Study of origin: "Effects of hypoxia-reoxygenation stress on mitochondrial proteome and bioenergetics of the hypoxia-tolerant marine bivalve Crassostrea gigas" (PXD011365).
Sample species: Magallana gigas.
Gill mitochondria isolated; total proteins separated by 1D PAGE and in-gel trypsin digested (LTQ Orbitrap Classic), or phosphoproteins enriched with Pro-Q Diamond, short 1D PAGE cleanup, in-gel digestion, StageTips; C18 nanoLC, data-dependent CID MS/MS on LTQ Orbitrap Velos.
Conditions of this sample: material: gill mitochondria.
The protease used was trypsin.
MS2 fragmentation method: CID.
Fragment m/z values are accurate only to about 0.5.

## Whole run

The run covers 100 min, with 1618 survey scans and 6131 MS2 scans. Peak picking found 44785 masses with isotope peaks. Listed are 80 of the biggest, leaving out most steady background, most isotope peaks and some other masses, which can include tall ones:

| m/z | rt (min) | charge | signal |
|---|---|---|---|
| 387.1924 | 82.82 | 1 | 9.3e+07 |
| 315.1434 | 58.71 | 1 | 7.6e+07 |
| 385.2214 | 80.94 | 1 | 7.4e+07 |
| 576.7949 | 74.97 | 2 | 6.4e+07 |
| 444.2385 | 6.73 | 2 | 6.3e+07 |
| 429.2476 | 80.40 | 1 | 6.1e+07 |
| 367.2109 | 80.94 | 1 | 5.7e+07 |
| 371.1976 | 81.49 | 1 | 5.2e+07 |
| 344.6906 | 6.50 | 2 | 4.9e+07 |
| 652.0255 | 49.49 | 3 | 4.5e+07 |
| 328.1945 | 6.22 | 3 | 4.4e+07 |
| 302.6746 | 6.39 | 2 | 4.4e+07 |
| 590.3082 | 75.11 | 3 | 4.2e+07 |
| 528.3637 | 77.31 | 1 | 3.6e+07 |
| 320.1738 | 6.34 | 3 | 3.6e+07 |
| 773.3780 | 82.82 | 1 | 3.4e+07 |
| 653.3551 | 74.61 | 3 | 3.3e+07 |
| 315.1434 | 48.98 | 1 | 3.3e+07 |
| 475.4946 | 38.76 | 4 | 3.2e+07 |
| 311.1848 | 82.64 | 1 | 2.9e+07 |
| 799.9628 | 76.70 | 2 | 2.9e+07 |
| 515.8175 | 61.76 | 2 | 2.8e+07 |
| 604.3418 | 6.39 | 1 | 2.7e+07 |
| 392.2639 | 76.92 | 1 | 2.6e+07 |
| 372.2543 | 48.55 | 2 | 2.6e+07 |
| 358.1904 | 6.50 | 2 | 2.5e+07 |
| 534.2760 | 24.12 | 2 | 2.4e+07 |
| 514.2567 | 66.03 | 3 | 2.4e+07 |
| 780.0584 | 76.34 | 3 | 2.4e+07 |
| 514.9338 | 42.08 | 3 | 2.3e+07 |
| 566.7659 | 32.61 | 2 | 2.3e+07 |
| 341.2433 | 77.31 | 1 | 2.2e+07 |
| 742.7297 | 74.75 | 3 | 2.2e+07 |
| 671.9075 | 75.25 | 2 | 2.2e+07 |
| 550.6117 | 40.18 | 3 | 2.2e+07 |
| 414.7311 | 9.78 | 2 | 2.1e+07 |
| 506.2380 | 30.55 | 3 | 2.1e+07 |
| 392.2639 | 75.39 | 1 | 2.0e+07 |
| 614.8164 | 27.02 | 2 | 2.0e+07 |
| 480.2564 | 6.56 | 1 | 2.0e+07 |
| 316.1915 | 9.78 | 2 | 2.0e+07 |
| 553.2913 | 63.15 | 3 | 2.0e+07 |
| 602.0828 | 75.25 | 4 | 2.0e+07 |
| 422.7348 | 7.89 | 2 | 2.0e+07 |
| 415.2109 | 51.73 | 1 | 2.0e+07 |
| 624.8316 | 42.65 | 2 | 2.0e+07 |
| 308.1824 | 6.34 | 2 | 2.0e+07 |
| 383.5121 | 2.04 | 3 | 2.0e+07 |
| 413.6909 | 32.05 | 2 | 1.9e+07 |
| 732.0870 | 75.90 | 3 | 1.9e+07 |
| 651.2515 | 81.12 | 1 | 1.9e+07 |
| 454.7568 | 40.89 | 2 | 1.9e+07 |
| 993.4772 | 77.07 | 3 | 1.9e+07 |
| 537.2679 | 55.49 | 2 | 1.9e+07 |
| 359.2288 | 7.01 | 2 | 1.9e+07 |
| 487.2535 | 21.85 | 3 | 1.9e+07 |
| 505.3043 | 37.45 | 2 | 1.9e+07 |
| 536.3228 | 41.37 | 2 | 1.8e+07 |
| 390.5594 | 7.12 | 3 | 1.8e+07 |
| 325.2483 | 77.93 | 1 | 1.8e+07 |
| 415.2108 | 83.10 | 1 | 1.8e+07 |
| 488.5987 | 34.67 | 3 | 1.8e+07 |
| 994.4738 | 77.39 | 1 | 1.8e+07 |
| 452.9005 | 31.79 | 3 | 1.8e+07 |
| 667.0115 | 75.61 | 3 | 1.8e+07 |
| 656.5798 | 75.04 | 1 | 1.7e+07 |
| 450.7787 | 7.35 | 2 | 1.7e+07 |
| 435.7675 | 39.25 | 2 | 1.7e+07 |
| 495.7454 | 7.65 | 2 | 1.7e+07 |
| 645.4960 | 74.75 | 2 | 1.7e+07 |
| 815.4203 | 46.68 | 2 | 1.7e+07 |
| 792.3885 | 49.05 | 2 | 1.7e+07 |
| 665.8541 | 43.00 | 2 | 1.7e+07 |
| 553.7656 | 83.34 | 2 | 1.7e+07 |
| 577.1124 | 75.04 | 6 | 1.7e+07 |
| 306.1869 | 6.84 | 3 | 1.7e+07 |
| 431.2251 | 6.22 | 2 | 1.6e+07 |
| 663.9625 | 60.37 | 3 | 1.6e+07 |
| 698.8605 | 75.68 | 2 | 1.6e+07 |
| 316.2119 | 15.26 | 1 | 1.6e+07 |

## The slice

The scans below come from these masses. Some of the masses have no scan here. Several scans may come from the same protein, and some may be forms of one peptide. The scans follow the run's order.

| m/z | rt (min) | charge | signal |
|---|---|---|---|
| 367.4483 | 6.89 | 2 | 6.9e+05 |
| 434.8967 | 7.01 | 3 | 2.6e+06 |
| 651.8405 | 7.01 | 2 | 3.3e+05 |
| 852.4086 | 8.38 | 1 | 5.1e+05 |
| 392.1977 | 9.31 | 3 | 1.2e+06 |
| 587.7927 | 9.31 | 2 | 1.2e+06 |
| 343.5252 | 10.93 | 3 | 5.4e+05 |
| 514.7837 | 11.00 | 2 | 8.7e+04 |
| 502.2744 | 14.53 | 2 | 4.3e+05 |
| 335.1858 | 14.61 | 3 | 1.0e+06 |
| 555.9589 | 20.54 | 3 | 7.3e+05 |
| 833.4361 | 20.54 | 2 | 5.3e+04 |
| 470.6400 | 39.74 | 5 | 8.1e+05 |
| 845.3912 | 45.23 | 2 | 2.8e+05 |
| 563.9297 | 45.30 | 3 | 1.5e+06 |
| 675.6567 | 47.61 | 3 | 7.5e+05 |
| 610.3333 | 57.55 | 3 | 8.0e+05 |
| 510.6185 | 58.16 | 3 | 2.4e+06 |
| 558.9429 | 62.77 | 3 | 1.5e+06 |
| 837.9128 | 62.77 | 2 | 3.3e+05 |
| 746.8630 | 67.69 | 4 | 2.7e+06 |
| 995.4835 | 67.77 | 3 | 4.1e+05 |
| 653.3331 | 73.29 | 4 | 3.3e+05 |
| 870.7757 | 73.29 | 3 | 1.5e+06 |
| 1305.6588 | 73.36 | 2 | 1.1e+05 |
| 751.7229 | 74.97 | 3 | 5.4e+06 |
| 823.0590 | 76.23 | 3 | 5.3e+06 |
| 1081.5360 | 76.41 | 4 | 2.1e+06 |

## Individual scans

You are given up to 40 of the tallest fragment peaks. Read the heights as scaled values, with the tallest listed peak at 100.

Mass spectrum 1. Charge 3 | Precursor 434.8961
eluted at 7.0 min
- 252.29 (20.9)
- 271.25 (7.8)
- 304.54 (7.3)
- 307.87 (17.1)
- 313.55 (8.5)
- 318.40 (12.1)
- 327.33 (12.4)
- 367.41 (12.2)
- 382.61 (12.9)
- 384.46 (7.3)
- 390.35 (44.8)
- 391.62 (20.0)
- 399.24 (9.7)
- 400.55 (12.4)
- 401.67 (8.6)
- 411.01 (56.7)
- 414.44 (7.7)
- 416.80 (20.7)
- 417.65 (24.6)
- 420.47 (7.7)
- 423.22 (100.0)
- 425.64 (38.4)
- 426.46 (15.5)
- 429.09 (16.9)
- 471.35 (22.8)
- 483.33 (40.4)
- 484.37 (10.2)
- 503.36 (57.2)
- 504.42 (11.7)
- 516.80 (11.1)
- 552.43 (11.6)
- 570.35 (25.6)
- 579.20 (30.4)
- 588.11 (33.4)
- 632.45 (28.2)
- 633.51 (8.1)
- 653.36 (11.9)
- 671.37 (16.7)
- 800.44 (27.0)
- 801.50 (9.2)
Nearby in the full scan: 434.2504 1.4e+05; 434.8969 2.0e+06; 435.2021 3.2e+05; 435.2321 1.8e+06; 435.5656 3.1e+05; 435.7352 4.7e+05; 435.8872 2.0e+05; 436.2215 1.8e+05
Peaks accounted for: 503.36 [y4] | 411.01 [y7++] | 390.35 [y3] | 483.33 [b4] | 579.20 [b10++] | 632.45 [y5] | 800.44 [b7] | 570.35 [b5] | 252.29 [y4++] | 307.87 [y5-H2O++] | 429.09 [precursor-H2O+++] | 671.37 [b6] | 327.33 [b6-H2O++] | 367.41 [y6++] | 653.36 [b6-H2O] | 504.42 [y4 iso1] | 516.80 [y9++] | 484.37 [b4 iso1] | 801.50 [b7 iso1] | 633.51 [y5 iso1] | 271.25 [b2]
Best candidate: NRPDSTELSRK (confidence 99%)
From: Uncharacterized protein yfeX (CGI_10018053, K1RBF6, Magallana gigas)

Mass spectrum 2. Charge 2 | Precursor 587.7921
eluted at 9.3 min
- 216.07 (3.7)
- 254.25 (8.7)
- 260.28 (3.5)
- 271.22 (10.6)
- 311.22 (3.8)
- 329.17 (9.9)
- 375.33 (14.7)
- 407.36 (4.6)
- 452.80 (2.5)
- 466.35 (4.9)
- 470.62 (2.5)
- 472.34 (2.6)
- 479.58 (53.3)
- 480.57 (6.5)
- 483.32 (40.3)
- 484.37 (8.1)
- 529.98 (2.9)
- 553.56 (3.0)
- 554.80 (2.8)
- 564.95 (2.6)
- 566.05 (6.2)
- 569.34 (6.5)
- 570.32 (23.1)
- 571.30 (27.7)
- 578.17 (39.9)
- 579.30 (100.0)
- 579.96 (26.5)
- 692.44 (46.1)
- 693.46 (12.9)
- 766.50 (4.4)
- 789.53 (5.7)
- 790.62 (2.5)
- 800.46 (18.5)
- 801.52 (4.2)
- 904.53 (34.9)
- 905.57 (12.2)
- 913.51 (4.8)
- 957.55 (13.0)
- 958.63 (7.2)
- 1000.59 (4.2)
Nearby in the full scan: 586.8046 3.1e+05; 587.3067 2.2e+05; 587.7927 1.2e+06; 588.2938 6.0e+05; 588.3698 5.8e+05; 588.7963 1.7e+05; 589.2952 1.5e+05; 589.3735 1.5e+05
Compared with scan 1, the neutral mass is about 128.10 Da lighter. The peaks in common include that scan's b2, b4, b5 and b7. Moved by the same mass, divided by the ion's charge: scan 1's y4 to 375.33 (y3 here), y9++ to 452.80 (y8++ here).
Peaks accounted for: 692.44 [y6] | 483.32 [b4] | 904.53 [y8] | 570.32 [b5] | 800.46 [b7] | 375.33 [y3] | 693.46 [y6 iso1] | 905.57 [y8 iso1] | 271.22 [b2] | 254.25 [b2-NH3] | 484.37 [b4 iso1] | 789.53 [y7-H2O] | 466.35 [b4-NH3] | 913.51 [b8] | 1000.59 [b9] | 801.52 [b7 iso1] | 452.80 [y8++] | 790.62 [y7-H2O iso1]
Best candidate: NRPDSTELSR (confidence 99%)
From: Uncharacterized protein yfeX (CGI_10018053, K1RBF6, Magallana gigas)

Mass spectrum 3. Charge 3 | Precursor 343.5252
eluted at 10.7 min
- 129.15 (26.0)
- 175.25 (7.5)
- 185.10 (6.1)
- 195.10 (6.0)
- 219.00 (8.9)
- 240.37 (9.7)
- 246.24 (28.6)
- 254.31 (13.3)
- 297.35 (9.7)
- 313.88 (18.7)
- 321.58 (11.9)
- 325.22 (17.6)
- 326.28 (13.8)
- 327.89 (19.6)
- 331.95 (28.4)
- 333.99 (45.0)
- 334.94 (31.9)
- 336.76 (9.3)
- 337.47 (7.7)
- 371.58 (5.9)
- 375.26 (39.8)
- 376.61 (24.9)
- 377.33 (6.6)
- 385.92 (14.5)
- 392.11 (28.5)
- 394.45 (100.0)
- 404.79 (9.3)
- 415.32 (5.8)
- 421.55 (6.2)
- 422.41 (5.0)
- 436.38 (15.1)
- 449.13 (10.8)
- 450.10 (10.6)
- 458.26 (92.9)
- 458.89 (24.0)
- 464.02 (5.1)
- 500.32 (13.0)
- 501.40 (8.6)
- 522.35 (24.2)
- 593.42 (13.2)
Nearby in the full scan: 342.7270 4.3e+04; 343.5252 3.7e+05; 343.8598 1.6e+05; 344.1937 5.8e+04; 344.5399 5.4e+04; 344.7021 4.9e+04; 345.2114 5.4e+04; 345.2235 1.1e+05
Peaks accounted for: 394.45 [y7++] | 458.26 [y8++] | 375.26 [y3] | 246.24 [y2] | 522.35 [y4] | 327.89 [b6++] | 436.38 [b4] | 254.31 [b5++] | 593.42 [y5] | 297.35 [y5++] | 219.00 [b4++ or b6+++] | 175.25 [y1]
Best candidate: LKGHAFEAR (confidence 99%)
From: Methylcrotonoyl-CoA carboxylase subunit alpha, mitochondrial (CGI_10023847, K1RSA6, Magallana gigas)

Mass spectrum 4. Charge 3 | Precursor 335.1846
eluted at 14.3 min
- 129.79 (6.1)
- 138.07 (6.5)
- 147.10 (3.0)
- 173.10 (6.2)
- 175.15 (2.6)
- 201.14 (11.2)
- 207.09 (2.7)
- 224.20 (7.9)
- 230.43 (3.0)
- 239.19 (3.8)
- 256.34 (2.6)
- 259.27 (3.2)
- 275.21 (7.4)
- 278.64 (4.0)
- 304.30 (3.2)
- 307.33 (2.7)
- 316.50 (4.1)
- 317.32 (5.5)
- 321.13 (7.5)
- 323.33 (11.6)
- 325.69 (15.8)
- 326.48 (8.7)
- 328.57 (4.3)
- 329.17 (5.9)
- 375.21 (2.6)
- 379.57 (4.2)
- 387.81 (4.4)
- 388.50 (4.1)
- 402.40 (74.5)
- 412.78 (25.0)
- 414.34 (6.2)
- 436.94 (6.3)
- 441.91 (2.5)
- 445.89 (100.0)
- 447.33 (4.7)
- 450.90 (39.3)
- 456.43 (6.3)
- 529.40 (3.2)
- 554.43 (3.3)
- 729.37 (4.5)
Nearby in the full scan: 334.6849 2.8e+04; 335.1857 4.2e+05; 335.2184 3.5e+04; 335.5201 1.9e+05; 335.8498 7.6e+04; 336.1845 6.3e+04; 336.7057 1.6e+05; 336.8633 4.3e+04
Peaks accounted for: 445.89 [y8++] | 402.40 [y7++] | 201.14 [b2] | 224.20 [y4++] | 275.21 [y2] | 173.10 [a2] | 447.33 [y4] | 729.37 [b7] | 147.10 [y1]
Best candidate: LSLQDGDKK (confidence 98%)
From: Methylcrotonoyl-CoA carboxylase subunit alpha, mitochondrial (CGI_10023847, K1RSA6, Magallana gigas)

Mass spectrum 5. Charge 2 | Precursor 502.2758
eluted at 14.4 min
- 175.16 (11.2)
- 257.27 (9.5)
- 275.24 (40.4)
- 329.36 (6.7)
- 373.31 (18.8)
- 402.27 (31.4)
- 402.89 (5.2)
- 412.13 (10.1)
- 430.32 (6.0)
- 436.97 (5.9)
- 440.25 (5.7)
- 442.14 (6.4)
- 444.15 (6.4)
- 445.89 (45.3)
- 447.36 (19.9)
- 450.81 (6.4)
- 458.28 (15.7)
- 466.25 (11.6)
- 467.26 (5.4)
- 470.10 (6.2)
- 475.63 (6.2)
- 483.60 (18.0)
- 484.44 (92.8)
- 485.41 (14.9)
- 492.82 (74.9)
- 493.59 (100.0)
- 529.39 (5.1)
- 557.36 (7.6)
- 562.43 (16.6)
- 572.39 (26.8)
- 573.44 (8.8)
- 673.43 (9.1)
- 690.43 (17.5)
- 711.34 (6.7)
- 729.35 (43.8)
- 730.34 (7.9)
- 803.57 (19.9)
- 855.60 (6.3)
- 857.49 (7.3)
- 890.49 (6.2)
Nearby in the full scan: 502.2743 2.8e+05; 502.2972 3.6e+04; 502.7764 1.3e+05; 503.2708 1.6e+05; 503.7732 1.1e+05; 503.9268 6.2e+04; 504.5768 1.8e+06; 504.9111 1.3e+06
The same neutral mass as scan 4, in a different charge state and at about the same time. Shared peaks include scan 4's b7, y2, y4, y7++ and y8++.
Peaks accounted for: 493.59 [precursor-H2O++] | 445.89 [y8++] | 729.35 [b7] | 275.24 [y2] | 402.27 [y7++] | 803.57 [y7] | 447.36 [y4] | 373.31 [y3-NH3] | 690.43 [y6] | 562.43 [y5] | 257.27 [y2-H2O] | 673.43 [y6-NH3] | 730.34 [b7 iso1] | 557.36 [b5] | 857.49 [b8] | 711.34 [b7-H2O] | 890.49 [y8] | 430.32 [y4-NH3] | 529.39 [a5]
Best candidate: LSLQDGDKK (confidence 99%)
From: Methylcrotonoyl-CoA carboxylase subunit alpha, mitochondrial (CGI_10023847, K1RSA6, Magallana gigas)

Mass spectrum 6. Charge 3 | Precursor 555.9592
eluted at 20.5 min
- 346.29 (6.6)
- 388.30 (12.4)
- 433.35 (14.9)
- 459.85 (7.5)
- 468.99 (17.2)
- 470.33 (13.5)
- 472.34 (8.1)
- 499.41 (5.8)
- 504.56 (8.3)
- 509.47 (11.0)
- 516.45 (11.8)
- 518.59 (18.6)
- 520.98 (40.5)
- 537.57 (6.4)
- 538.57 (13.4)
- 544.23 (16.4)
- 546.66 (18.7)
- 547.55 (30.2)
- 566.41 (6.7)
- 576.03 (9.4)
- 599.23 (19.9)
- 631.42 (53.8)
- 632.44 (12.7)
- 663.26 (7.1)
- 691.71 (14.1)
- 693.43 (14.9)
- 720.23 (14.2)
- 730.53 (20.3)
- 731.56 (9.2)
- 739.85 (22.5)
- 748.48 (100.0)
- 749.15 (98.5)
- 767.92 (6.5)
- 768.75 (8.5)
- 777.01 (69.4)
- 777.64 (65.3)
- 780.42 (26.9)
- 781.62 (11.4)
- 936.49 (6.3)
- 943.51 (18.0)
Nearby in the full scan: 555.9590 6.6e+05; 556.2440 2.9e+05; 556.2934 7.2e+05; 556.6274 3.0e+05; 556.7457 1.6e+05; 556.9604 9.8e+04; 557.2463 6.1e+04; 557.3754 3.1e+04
Peaks accounted for: 748.48 [y16++] | 777.01 [y17++] | 631.42 [y6] | 730.53 [y7] | 599.23 [y12++] | 518.59 [b12++ or y17+++] | 468.99 [b11++] | 720.23 [y15++] | 691.71 [y14++] | 470.33 [b6] | 632.44 [y6 iso1] | 388.30 [y4] | 516.45 [y5] | 509.47 [b12-H2O++] | 576.03 [b13++] | 731.56 [y7 iso1] | 459.85 [b11-H2O++] | 663.26 [y13++] | 767.92 [y17-H2O++] | 936.49 [b11]
Best candidate: LGGGGKPPGSQVDQGGVR (confidence 99%)
From: Golgi membrane protein 1 (A0A8W8HMS8, Magallana gigas)

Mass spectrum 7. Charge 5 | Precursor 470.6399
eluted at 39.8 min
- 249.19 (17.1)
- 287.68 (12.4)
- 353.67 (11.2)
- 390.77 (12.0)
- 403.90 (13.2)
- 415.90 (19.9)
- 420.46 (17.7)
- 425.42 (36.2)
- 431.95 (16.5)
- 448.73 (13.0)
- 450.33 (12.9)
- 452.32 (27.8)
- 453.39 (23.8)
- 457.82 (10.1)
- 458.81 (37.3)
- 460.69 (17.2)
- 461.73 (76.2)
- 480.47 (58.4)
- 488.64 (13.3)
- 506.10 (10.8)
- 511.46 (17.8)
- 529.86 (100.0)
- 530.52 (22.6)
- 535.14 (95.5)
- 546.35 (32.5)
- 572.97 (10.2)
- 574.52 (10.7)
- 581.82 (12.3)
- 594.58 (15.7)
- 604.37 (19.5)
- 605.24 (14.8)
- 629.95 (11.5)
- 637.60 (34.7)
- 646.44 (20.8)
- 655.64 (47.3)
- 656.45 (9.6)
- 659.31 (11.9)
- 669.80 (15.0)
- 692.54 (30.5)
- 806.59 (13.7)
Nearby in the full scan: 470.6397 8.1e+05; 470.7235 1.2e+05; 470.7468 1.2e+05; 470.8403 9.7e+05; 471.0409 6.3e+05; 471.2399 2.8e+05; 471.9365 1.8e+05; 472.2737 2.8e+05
Peaks accounted for: -
Best candidate: no confident match

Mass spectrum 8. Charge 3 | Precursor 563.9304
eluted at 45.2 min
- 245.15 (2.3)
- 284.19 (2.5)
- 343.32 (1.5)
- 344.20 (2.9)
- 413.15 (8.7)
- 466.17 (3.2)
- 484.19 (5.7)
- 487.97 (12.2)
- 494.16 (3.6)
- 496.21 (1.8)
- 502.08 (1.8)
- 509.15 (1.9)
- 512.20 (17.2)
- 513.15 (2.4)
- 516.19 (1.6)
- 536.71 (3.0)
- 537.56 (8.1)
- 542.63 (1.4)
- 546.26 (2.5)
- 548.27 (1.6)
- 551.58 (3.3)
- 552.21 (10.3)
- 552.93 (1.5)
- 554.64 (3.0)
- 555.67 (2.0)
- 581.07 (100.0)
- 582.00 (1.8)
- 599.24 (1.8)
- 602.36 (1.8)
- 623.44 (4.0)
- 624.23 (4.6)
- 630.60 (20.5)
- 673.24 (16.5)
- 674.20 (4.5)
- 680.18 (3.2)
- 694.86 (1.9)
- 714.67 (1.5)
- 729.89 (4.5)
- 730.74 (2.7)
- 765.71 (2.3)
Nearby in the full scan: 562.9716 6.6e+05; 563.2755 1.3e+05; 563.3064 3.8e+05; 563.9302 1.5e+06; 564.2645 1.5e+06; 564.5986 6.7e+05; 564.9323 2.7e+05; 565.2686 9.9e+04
Peaks accounted for: 581.07 [y10++] | 630.60 [y11++] | 512.20 [b5-H2O] | 487.97 [y8++] | 413.15 [b4-H2O] | 537.56 [y9++] | 680.18 [b12++] | 513.15 [b5-H2O iso1]
Best candidate: EGDEVSVHYDPMIAK (confidence 99%)
From: Methylcrotonoyl-CoA carboxylase subunit alpha, mitochondrial (CGI_10023847, K1RSA6, Magallana gigas)

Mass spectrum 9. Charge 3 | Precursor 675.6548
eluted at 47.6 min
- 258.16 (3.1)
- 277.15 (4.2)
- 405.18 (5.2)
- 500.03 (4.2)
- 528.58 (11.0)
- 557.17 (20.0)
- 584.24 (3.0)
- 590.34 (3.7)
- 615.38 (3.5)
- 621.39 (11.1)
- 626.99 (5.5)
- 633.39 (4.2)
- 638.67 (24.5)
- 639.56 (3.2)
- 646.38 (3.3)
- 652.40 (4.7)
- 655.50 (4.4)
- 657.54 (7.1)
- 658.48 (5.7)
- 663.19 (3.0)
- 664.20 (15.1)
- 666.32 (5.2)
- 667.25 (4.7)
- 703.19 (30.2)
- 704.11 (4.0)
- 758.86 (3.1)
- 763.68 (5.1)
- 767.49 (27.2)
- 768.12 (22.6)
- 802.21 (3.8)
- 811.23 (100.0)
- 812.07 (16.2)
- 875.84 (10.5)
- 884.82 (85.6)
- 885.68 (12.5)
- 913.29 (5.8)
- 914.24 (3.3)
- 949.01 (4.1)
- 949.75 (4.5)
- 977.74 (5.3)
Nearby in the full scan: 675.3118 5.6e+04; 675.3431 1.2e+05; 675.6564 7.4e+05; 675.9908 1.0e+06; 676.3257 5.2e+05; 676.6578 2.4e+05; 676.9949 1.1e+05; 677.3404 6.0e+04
Peaks accounted for: 811.23 [y15++] | 884.82 [y16++] | 703.19 [y13++] | 767.49 [y14++] | 638.67 [y12++] | 557.17 [y11++] | 621.39 [b6] | 528.58 [y10++] | 875.84 [y16-H2O++ or y16-NH3++] | 913.29 [b8] | 977.74 [y18++] | 405.18 [b4] | 500.03 [y9++] | 949.01 [y17++] | 914.24 [b8 iso1] | 258.16 [b3]
Best candidate: AGEFSEEYGGPREADGIIK (confidence 99%)
From: Protein disulfide-isomerase (A0A8W8I1E8, Magallana gigas)

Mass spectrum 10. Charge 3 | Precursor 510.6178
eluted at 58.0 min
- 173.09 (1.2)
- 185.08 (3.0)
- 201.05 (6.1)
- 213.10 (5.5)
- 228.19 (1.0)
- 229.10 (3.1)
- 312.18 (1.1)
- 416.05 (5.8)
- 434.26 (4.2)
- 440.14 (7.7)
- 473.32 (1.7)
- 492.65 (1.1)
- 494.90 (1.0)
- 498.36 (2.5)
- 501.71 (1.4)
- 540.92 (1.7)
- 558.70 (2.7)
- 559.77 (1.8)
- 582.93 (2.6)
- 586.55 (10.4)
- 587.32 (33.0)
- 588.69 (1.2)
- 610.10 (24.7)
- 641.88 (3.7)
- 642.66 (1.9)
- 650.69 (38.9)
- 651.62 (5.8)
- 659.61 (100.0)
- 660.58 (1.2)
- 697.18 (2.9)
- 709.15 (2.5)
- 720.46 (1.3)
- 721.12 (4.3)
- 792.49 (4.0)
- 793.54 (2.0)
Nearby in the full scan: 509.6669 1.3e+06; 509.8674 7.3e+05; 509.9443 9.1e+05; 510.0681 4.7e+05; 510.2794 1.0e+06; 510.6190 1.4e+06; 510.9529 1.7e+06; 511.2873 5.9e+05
Peaks accounted for: 659.61 [y11++] | 610.10 [y10++] | 586.55 [b10++] | 440.14 [y11+++] | 416.05 [y7++] | 213.10 [b2] | 185.08 [a2] | 709.15 [y12++] | 498.36 [b4]
Best candidate: LVVWSDDRLSALR (confidence 99%)
From: Methylcrotonoyl-CoA carboxylase subunit alpha, mitochondrial (CGI_10023847, K1RSA6, Magallana gigas)

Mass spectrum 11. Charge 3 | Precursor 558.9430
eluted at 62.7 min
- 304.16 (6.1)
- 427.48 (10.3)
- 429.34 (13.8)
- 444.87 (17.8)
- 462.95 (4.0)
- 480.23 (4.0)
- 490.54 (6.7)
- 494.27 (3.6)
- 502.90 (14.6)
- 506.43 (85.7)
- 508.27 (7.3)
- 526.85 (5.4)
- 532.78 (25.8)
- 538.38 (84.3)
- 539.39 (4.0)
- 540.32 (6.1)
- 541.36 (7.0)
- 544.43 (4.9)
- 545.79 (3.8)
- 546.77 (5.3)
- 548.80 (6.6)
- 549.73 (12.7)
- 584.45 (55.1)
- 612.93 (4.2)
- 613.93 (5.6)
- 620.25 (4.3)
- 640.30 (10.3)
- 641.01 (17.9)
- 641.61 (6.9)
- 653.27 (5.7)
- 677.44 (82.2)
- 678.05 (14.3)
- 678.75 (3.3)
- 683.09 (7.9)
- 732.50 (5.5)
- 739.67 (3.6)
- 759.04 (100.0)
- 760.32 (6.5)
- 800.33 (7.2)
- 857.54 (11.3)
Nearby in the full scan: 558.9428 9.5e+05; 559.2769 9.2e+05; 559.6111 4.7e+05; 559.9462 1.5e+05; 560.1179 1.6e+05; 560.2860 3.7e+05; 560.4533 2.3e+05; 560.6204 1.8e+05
Peaks accounted for: 759.04 [y12++] | 506.43 [y12+++] | 677.44 [y11++] | 584.45 [y10++] | 502.90 [y9++] | 429.34 [y8++] | 857.54 [y8] | 508.27 [b4] | 760.32 [y7] | 304.16 [b3-H2O] | 653.27 [b5-H2O]
Best candidate: GTYWYFPGADELKK (confidence 90%)
From: Uncharacterized protein yfeX (CGI_10018053, K1RBF6, Magallana gigas)

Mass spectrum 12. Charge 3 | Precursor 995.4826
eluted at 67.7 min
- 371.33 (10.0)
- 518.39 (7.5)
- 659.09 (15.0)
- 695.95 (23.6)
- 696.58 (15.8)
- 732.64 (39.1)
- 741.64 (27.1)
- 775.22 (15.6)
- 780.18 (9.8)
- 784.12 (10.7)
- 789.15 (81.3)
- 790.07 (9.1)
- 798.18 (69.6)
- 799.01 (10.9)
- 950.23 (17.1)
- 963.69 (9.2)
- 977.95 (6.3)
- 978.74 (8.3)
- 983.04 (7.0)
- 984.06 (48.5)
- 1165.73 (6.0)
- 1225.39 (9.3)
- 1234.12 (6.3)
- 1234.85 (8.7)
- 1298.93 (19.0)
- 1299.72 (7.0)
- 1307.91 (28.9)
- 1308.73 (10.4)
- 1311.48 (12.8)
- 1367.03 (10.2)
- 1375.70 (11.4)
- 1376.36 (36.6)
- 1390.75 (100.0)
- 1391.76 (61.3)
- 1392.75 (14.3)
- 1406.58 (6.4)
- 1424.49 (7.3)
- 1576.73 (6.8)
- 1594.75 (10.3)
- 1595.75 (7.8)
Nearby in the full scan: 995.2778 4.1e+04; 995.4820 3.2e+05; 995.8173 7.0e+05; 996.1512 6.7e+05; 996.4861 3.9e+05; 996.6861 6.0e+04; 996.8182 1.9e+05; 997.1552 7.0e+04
Peaks accounted for: 1390.75 [y11] | 789.15 [b14-H2O++] | 798.18 [b14++] | 1391.76 [y11 iso1] | 732.64 [b13-H2O++] | 1307.91 [b22++] | 741.64 [b13++] | 695.95 [y11++ or y17-H2O+++] | 950.23 [y24+++] | 659.09 [b12-H2O++] | 1311.48 [y22++] | 1375.70 [y23++] | 1594.75 [b14] | 1367.03 [y23-H2O++ or y23-NH3++] | 371.33 [y3] | 1225.39 [b21-H2O++] | 1595.75 [b14 iso1] | 518.39 [y4] | 1424.49 [y24++] | 983.04 [b17-H2O++] | 1576.73 [b14-H2O] | 1234.12 [b21++] | 1165.73 [y9]
Best candidate: HPEFEAGNVHTDFIPQYNEQLFPVR (confidence 90%)
From: Methylcrotonoyl-CoA carboxylase subunit alpha, mitochondrial (CGI_10023847, K1RSA6, Magallana gigas)

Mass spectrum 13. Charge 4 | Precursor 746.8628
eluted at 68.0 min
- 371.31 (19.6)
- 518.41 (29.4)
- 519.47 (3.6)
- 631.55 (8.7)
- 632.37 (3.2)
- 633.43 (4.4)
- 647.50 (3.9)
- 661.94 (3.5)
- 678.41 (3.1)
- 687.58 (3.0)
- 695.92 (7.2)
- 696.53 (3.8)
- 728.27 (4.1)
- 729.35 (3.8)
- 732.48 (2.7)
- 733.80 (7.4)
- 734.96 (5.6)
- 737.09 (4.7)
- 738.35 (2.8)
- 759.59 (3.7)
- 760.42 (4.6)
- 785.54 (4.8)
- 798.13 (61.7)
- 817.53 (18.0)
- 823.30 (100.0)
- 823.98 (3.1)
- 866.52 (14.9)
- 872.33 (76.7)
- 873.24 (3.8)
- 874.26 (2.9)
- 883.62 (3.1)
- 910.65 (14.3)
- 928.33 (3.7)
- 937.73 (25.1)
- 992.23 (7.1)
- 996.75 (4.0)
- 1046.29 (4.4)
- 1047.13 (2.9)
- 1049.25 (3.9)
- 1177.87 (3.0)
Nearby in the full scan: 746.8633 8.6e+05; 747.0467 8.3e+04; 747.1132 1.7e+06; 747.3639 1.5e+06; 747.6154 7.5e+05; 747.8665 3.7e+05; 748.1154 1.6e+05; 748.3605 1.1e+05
The same neutral mass as scan 12, in a different charge state and at about the same time. The peaks in common include scan 12's b14++, y3 and y4.
Peaks accounted for: 823.30 [b21+++] | 872.33 [b22+++] | 798.13 [b14++] | 518.41 [y4] | 937.73 [b24+++] | 371.31 [y3] | 866.52 [b22-H2O+++ or b22-NH3+++] | 910.65 [b16++] | 631.55 [y5] | 992.23 [b17++] | 1049.25 [b18++] | 647.50 [y10++] | 759.59 [y6] | 519.47 [y4 iso1] | 632.37 [y5 iso1] | 883.62 [y14++] | 1177.87 [b20++]
Best candidate: HPEFEAGNVHTDFIPQYNEQLFPVR (confidence 99%)
From: Methylcrotonoyl-CoA carboxylase subunit alpha, mitochondrial (CGI_10023847, K1RSA6, Magallana gigas)

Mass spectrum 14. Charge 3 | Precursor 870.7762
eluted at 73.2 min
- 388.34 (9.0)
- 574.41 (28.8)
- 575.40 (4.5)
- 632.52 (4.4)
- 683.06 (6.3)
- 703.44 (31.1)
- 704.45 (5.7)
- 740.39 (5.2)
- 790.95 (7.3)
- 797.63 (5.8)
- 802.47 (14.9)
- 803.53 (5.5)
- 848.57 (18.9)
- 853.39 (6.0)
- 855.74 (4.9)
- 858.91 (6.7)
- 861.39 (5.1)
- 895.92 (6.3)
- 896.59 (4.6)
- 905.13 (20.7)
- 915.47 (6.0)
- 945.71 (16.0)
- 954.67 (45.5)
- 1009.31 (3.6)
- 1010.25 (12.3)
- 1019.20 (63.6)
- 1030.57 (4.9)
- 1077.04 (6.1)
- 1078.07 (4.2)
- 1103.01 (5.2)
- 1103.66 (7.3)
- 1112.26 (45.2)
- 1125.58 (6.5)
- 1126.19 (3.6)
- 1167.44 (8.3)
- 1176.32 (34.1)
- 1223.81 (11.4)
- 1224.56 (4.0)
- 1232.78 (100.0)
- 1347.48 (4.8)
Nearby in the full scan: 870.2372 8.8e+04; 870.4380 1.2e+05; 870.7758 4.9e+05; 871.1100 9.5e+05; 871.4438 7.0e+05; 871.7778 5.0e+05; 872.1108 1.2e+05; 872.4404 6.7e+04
Peaks accounted for: 1232.78 [b21++] | 1019.20 [b18++] | 954.67 [b17++] | 1112.26 [b19++] | 1176.32 [b20++] | 703.44 [y5] | 574.41 [y4] | 905.13 [b16++] | 848.57 [b15++] | 945.71 [b17-H2O++ or y16-NH3++] | 802.47 [y6] | 1010.25 [b18-H2O++] | 1223.81 [b21-H2O++] | 388.34 [y3] | 1167.44 [b20-H2O++ or b20-NH3++] | 790.95 [b14++] | 683.06 [b12++] | 915.47 [y7] | 704.45 [b6] | 803.53 [b7] | 740.39 [b13++] | 1030.57 [y8] | 575.40 [y4 iso1] | 632.52 [b11++]
Best candidate: LQVEHPVTEMVTDTDLVEWQIK (confidence 99%)
From: Methylcrotonoyl-CoA carboxylase subunit alpha, mitochondrial (CGI_10023847, K1RSA6, Magallana gigas)

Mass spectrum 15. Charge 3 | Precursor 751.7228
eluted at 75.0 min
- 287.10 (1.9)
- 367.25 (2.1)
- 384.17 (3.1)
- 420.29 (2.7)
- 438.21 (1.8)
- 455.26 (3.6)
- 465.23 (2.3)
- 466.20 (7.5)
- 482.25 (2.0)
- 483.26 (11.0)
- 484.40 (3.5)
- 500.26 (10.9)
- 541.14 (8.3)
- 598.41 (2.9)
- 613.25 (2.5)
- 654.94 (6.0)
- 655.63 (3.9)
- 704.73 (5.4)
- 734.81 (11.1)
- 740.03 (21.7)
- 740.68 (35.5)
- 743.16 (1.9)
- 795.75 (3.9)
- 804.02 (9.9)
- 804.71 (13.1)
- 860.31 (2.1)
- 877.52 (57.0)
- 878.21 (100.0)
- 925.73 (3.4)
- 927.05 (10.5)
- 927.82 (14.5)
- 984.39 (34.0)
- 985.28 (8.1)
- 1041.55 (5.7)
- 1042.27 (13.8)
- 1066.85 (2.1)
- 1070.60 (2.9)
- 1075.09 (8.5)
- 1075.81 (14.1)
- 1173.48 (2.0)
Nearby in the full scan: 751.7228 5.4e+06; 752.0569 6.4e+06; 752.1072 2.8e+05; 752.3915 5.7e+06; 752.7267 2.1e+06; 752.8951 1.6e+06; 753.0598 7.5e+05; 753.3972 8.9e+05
Peaks accounted for: 877.52 [y15++] | 984.39 [y17++] | 740.03 [y13++] | 483.26 [b5-NH3] | 500.26 [b5] | 927.05 [y16++] | 804.02 [y14++] | 541.14 [y9++] | 654.94 [y11++] | 704.73 [y12++] | 384.17 [b4-NH3] | 598.41 [y10++] | 482.25 [b5-H2O] | 1173.48 [b11] | 287.10 [b3]
Best candidate: NGDNVFQAVIDLPKGEYVFK (confidence 99%)
From: 5'-AMP-activated protein kinase subunit beta-1 (A0A8W8HT89, Magallana gigas)

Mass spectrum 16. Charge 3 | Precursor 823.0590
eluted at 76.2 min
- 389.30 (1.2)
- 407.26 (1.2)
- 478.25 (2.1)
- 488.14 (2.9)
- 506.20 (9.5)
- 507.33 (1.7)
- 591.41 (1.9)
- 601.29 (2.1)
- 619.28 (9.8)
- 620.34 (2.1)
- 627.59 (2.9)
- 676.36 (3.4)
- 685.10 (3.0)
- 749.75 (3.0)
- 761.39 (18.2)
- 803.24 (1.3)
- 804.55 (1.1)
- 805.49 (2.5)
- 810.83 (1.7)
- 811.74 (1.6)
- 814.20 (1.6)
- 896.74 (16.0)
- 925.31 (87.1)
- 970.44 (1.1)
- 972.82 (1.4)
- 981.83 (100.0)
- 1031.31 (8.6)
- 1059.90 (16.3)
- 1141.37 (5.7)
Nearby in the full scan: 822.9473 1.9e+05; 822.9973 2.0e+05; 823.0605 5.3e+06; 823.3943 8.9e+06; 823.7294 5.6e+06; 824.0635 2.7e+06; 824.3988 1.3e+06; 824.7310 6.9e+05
Peaks accounted for: 981.83 [y17++] | 925.31 [y16++] | 761.39 [y20+++] | 1059.90 [y19++] | 896.74 [y15++] | 619.28 [b6] | 506.20 [b5] | 1031.31 [y18++] | 1141.37 [y20++] | 676.36 [b7] | 749.75 [y13++] | 685.10 [y12++] | 488.14 [b5-H2O] | 805.49 [b8-H2O] | 478.25 [a5] | 601.29 [b6-H2O] | 620.34 [b6 iso1] | 507.33 [b5 iso1] | 970.44 [b9]
Best candidate: ADYGVIGFFEDGESELSKTFQK (confidence 90%)
From: Protein disulfide-isomerase (A0A8W8I1E8, Magallana gigas)

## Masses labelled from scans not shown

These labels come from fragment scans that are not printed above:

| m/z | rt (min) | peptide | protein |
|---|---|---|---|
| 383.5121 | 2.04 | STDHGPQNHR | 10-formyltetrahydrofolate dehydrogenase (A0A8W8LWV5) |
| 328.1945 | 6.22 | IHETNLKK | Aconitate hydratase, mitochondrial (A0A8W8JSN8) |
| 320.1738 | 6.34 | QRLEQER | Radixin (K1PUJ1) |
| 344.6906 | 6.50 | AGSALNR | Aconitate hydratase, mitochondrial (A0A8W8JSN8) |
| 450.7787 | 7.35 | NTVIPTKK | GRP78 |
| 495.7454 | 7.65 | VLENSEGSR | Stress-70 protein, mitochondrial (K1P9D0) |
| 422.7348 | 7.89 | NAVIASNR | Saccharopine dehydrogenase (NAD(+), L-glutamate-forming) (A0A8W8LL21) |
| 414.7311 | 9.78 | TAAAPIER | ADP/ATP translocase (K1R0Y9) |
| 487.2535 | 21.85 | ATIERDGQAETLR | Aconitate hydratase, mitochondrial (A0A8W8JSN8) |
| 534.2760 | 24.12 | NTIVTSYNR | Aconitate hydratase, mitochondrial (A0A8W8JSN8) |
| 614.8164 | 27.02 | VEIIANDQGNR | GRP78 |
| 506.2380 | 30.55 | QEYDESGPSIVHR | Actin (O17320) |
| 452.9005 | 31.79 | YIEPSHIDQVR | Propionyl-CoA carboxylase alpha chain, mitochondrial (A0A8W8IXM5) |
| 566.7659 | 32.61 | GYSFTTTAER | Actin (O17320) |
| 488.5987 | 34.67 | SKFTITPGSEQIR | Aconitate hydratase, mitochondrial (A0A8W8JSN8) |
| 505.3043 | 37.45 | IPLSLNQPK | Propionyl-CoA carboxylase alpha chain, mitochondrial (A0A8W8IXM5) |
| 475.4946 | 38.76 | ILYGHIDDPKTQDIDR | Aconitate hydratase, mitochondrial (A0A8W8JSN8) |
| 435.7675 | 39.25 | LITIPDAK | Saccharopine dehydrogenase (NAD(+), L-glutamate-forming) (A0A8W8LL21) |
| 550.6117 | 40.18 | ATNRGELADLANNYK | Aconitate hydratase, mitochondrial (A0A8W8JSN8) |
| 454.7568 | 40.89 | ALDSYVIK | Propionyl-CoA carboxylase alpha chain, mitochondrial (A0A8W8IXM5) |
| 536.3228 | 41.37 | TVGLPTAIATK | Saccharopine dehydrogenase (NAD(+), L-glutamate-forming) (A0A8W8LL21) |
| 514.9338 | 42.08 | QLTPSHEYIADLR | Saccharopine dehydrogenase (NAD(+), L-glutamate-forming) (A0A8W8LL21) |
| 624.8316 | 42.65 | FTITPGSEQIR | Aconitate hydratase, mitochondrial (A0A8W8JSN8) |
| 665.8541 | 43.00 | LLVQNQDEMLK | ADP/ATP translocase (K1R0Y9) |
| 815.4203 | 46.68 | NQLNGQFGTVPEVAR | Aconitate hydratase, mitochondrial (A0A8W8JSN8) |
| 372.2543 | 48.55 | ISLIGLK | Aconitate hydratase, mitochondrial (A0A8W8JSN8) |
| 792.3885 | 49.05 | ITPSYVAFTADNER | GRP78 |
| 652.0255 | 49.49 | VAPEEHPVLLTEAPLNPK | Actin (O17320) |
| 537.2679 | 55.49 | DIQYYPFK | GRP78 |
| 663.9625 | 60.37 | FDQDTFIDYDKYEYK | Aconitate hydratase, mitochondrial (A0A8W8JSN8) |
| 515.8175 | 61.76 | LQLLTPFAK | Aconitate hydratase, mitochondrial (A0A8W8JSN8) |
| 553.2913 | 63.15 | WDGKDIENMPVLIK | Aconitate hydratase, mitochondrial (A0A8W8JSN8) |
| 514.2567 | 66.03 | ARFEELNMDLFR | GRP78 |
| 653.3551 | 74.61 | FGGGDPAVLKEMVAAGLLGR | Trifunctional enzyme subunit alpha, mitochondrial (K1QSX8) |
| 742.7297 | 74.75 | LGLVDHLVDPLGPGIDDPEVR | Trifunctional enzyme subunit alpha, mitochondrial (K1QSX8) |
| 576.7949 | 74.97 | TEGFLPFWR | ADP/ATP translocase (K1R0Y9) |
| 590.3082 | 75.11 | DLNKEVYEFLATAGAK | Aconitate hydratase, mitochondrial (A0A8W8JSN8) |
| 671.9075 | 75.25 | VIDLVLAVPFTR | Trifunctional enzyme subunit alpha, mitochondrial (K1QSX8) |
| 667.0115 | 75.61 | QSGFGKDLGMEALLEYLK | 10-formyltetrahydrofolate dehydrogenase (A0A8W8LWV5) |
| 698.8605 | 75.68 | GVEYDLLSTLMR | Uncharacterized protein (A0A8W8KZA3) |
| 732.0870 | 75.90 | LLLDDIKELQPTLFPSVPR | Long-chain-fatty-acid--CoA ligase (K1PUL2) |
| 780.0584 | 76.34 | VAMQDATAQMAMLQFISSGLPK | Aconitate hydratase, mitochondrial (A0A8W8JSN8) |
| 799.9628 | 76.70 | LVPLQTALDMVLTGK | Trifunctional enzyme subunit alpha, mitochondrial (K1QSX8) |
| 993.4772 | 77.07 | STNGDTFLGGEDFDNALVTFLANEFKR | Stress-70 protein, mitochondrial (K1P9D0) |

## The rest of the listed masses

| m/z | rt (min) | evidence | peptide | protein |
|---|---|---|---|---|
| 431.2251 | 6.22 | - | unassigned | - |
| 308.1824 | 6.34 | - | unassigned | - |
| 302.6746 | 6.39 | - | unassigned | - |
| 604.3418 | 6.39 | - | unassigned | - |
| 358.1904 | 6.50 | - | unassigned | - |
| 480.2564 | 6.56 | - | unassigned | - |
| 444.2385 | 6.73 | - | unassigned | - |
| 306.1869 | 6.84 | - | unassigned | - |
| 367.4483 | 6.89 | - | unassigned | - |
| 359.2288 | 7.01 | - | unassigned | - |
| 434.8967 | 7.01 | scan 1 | NRPDSTELSRK | Uncharacterized protein yfeX (K1RBF6) |
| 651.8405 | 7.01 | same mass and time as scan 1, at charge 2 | NRPDSTELSRK | Uncharacterized protein yfeX (K1RBF6) |
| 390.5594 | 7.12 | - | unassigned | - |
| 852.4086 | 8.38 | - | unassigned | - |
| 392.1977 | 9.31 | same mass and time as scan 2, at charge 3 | NRPDSTELSR | Uncharacterized protein yfeX (K1RBF6) |
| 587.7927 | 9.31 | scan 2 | NRPDSTELSR | Uncharacterized protein yfeX (K1RBF6) |
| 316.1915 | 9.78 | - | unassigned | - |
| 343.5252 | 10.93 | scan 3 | LKGHAFEAR | Methylcrotonoyl-CoA carboxylase subunit alpha, mitochondrial (K1RSA6) |
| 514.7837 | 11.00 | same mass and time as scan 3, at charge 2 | LKGHAFEAR | Methylcrotonoyl-CoA carboxylase subunit alpha, mitochondrial (K1RSA6) |
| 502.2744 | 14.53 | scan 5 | LSLQDGDKK | Methylcrotonoyl-CoA carboxylase subunit alpha, mitochondrial (K1RSA6) |
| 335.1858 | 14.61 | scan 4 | LSLQDGDKK | Methylcrotonoyl-CoA carboxylase subunit alpha, mitochondrial (K1RSA6) |
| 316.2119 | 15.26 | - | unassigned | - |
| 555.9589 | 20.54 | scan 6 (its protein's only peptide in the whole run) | LGGGGKPPGSQVDQGGVR | Golgi membrane protein 1 (A0A8W8HMS8) (rests on one peptide) |
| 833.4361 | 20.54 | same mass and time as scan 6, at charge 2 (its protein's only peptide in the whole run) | LGGGGKPPGSQVDQGGVR | Golgi membrane protein 1 (A0A8W8HMS8) (rests on one peptide) |
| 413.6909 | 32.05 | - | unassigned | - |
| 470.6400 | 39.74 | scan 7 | unassigned | - |
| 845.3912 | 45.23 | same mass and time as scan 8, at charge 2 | EGDEVSVHYDPMIAK | Methylcrotonoyl-CoA carboxylase subunit alpha, mitochondrial (K1RSA6) |
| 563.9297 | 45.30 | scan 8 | EGDEVSVHYDPMIAK | Methylcrotonoyl-CoA carboxylase subunit alpha, mitochondrial (K1RSA6) |
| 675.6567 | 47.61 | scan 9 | AGEFSEEYGGPREADGIIK | Protein disulfide-isomerase (A0A8W8I1E8) |
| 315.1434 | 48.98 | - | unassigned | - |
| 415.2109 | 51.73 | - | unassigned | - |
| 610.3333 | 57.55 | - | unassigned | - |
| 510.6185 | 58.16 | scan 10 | LVVWSDDRLSALR | Methylcrotonoyl-CoA carboxylase subunit alpha, mitochondrial (K1RSA6) |
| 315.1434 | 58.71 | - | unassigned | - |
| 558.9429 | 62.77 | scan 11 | GTYWYFPGADELKK | Uncharacterized protein yfeX (K1RBF6) |
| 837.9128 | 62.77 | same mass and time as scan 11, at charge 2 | GTYWYFPGADELKK | Uncharacterized protein yfeX (K1RBF6) |
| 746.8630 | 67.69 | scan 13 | HPEFEAGNVHTDFIPQYNEQLFPVR | Methylcrotonoyl-CoA carboxylase subunit alpha, mitochondrial (K1RSA6) |
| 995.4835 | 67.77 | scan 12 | HPEFEAGNVHTDFIPQYNEQLFPVR | Methylcrotonoyl-CoA carboxylase subunit alpha, mitochondrial (K1RSA6) |
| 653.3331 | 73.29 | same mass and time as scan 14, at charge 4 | LQVEHPVTEMVTDTDLVEWQIK | Methylcrotonoyl-CoA carboxylase subunit alpha, mitochondrial (K1RSA6) |
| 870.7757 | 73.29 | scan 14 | LQVEHPVTEMVTDTDLVEWQIK | Methylcrotonoyl-CoA carboxylase subunit alpha, mitochondrial (K1RSA6) |
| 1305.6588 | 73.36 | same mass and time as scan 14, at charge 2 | LQVEHPVTEMVTDTDLVEWQIK | Methylcrotonoyl-CoA carboxylase subunit alpha, mitochondrial (K1RSA6) |
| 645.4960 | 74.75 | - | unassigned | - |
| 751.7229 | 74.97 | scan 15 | NGDNVFQAVIDLPKGEYVFK | 5'-AMP-activated protein kinase subunit beta-1 (A0A8W8HT89) |
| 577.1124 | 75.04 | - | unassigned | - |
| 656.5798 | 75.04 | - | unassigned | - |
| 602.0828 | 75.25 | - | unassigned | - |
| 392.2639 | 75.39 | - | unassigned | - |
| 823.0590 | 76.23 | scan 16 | ADYGVIGFFEDGESELSKTFQK | Protein disulfide-isomerase (A0A8W8I1E8) |
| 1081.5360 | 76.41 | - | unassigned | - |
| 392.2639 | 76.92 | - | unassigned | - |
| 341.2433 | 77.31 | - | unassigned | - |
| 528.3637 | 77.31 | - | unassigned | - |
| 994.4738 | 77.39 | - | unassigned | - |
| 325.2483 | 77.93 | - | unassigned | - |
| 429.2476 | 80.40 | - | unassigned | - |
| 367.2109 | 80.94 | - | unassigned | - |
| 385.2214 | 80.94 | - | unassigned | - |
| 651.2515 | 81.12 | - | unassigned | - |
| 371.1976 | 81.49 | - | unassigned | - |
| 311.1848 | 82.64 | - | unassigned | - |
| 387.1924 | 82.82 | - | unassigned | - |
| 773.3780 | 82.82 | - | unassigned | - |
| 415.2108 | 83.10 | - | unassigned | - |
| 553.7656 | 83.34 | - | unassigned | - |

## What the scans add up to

- Scans 1, 2 and 11: 3 peptides of Uncharacterized protein yfeX (CGI_10018053, K1RBF6, Magallana gigas). These scans cover residues 218-228 and 339-352 of its 354 residues.
- Scans 3, 4, 5, 8, 10, 12, 13 and 14: 6 peptides of Methylcrotonoyl-CoA carboxylase subunit alpha, mitochondrial (CGI_10023847, K1RSA6, Magallana gigas). These scans cover residues 1081-1102, 1118-1126, 1163-1190, 1217-1241 and 1293-1301 of its 1467 residues.
- Scans 9 and 16: 2 peptides of Protein disulfide-isomerase (A0A8W8I1E8, Magallana gigas). These scans cover residues 100-118 and 144-165 of its 492 residues.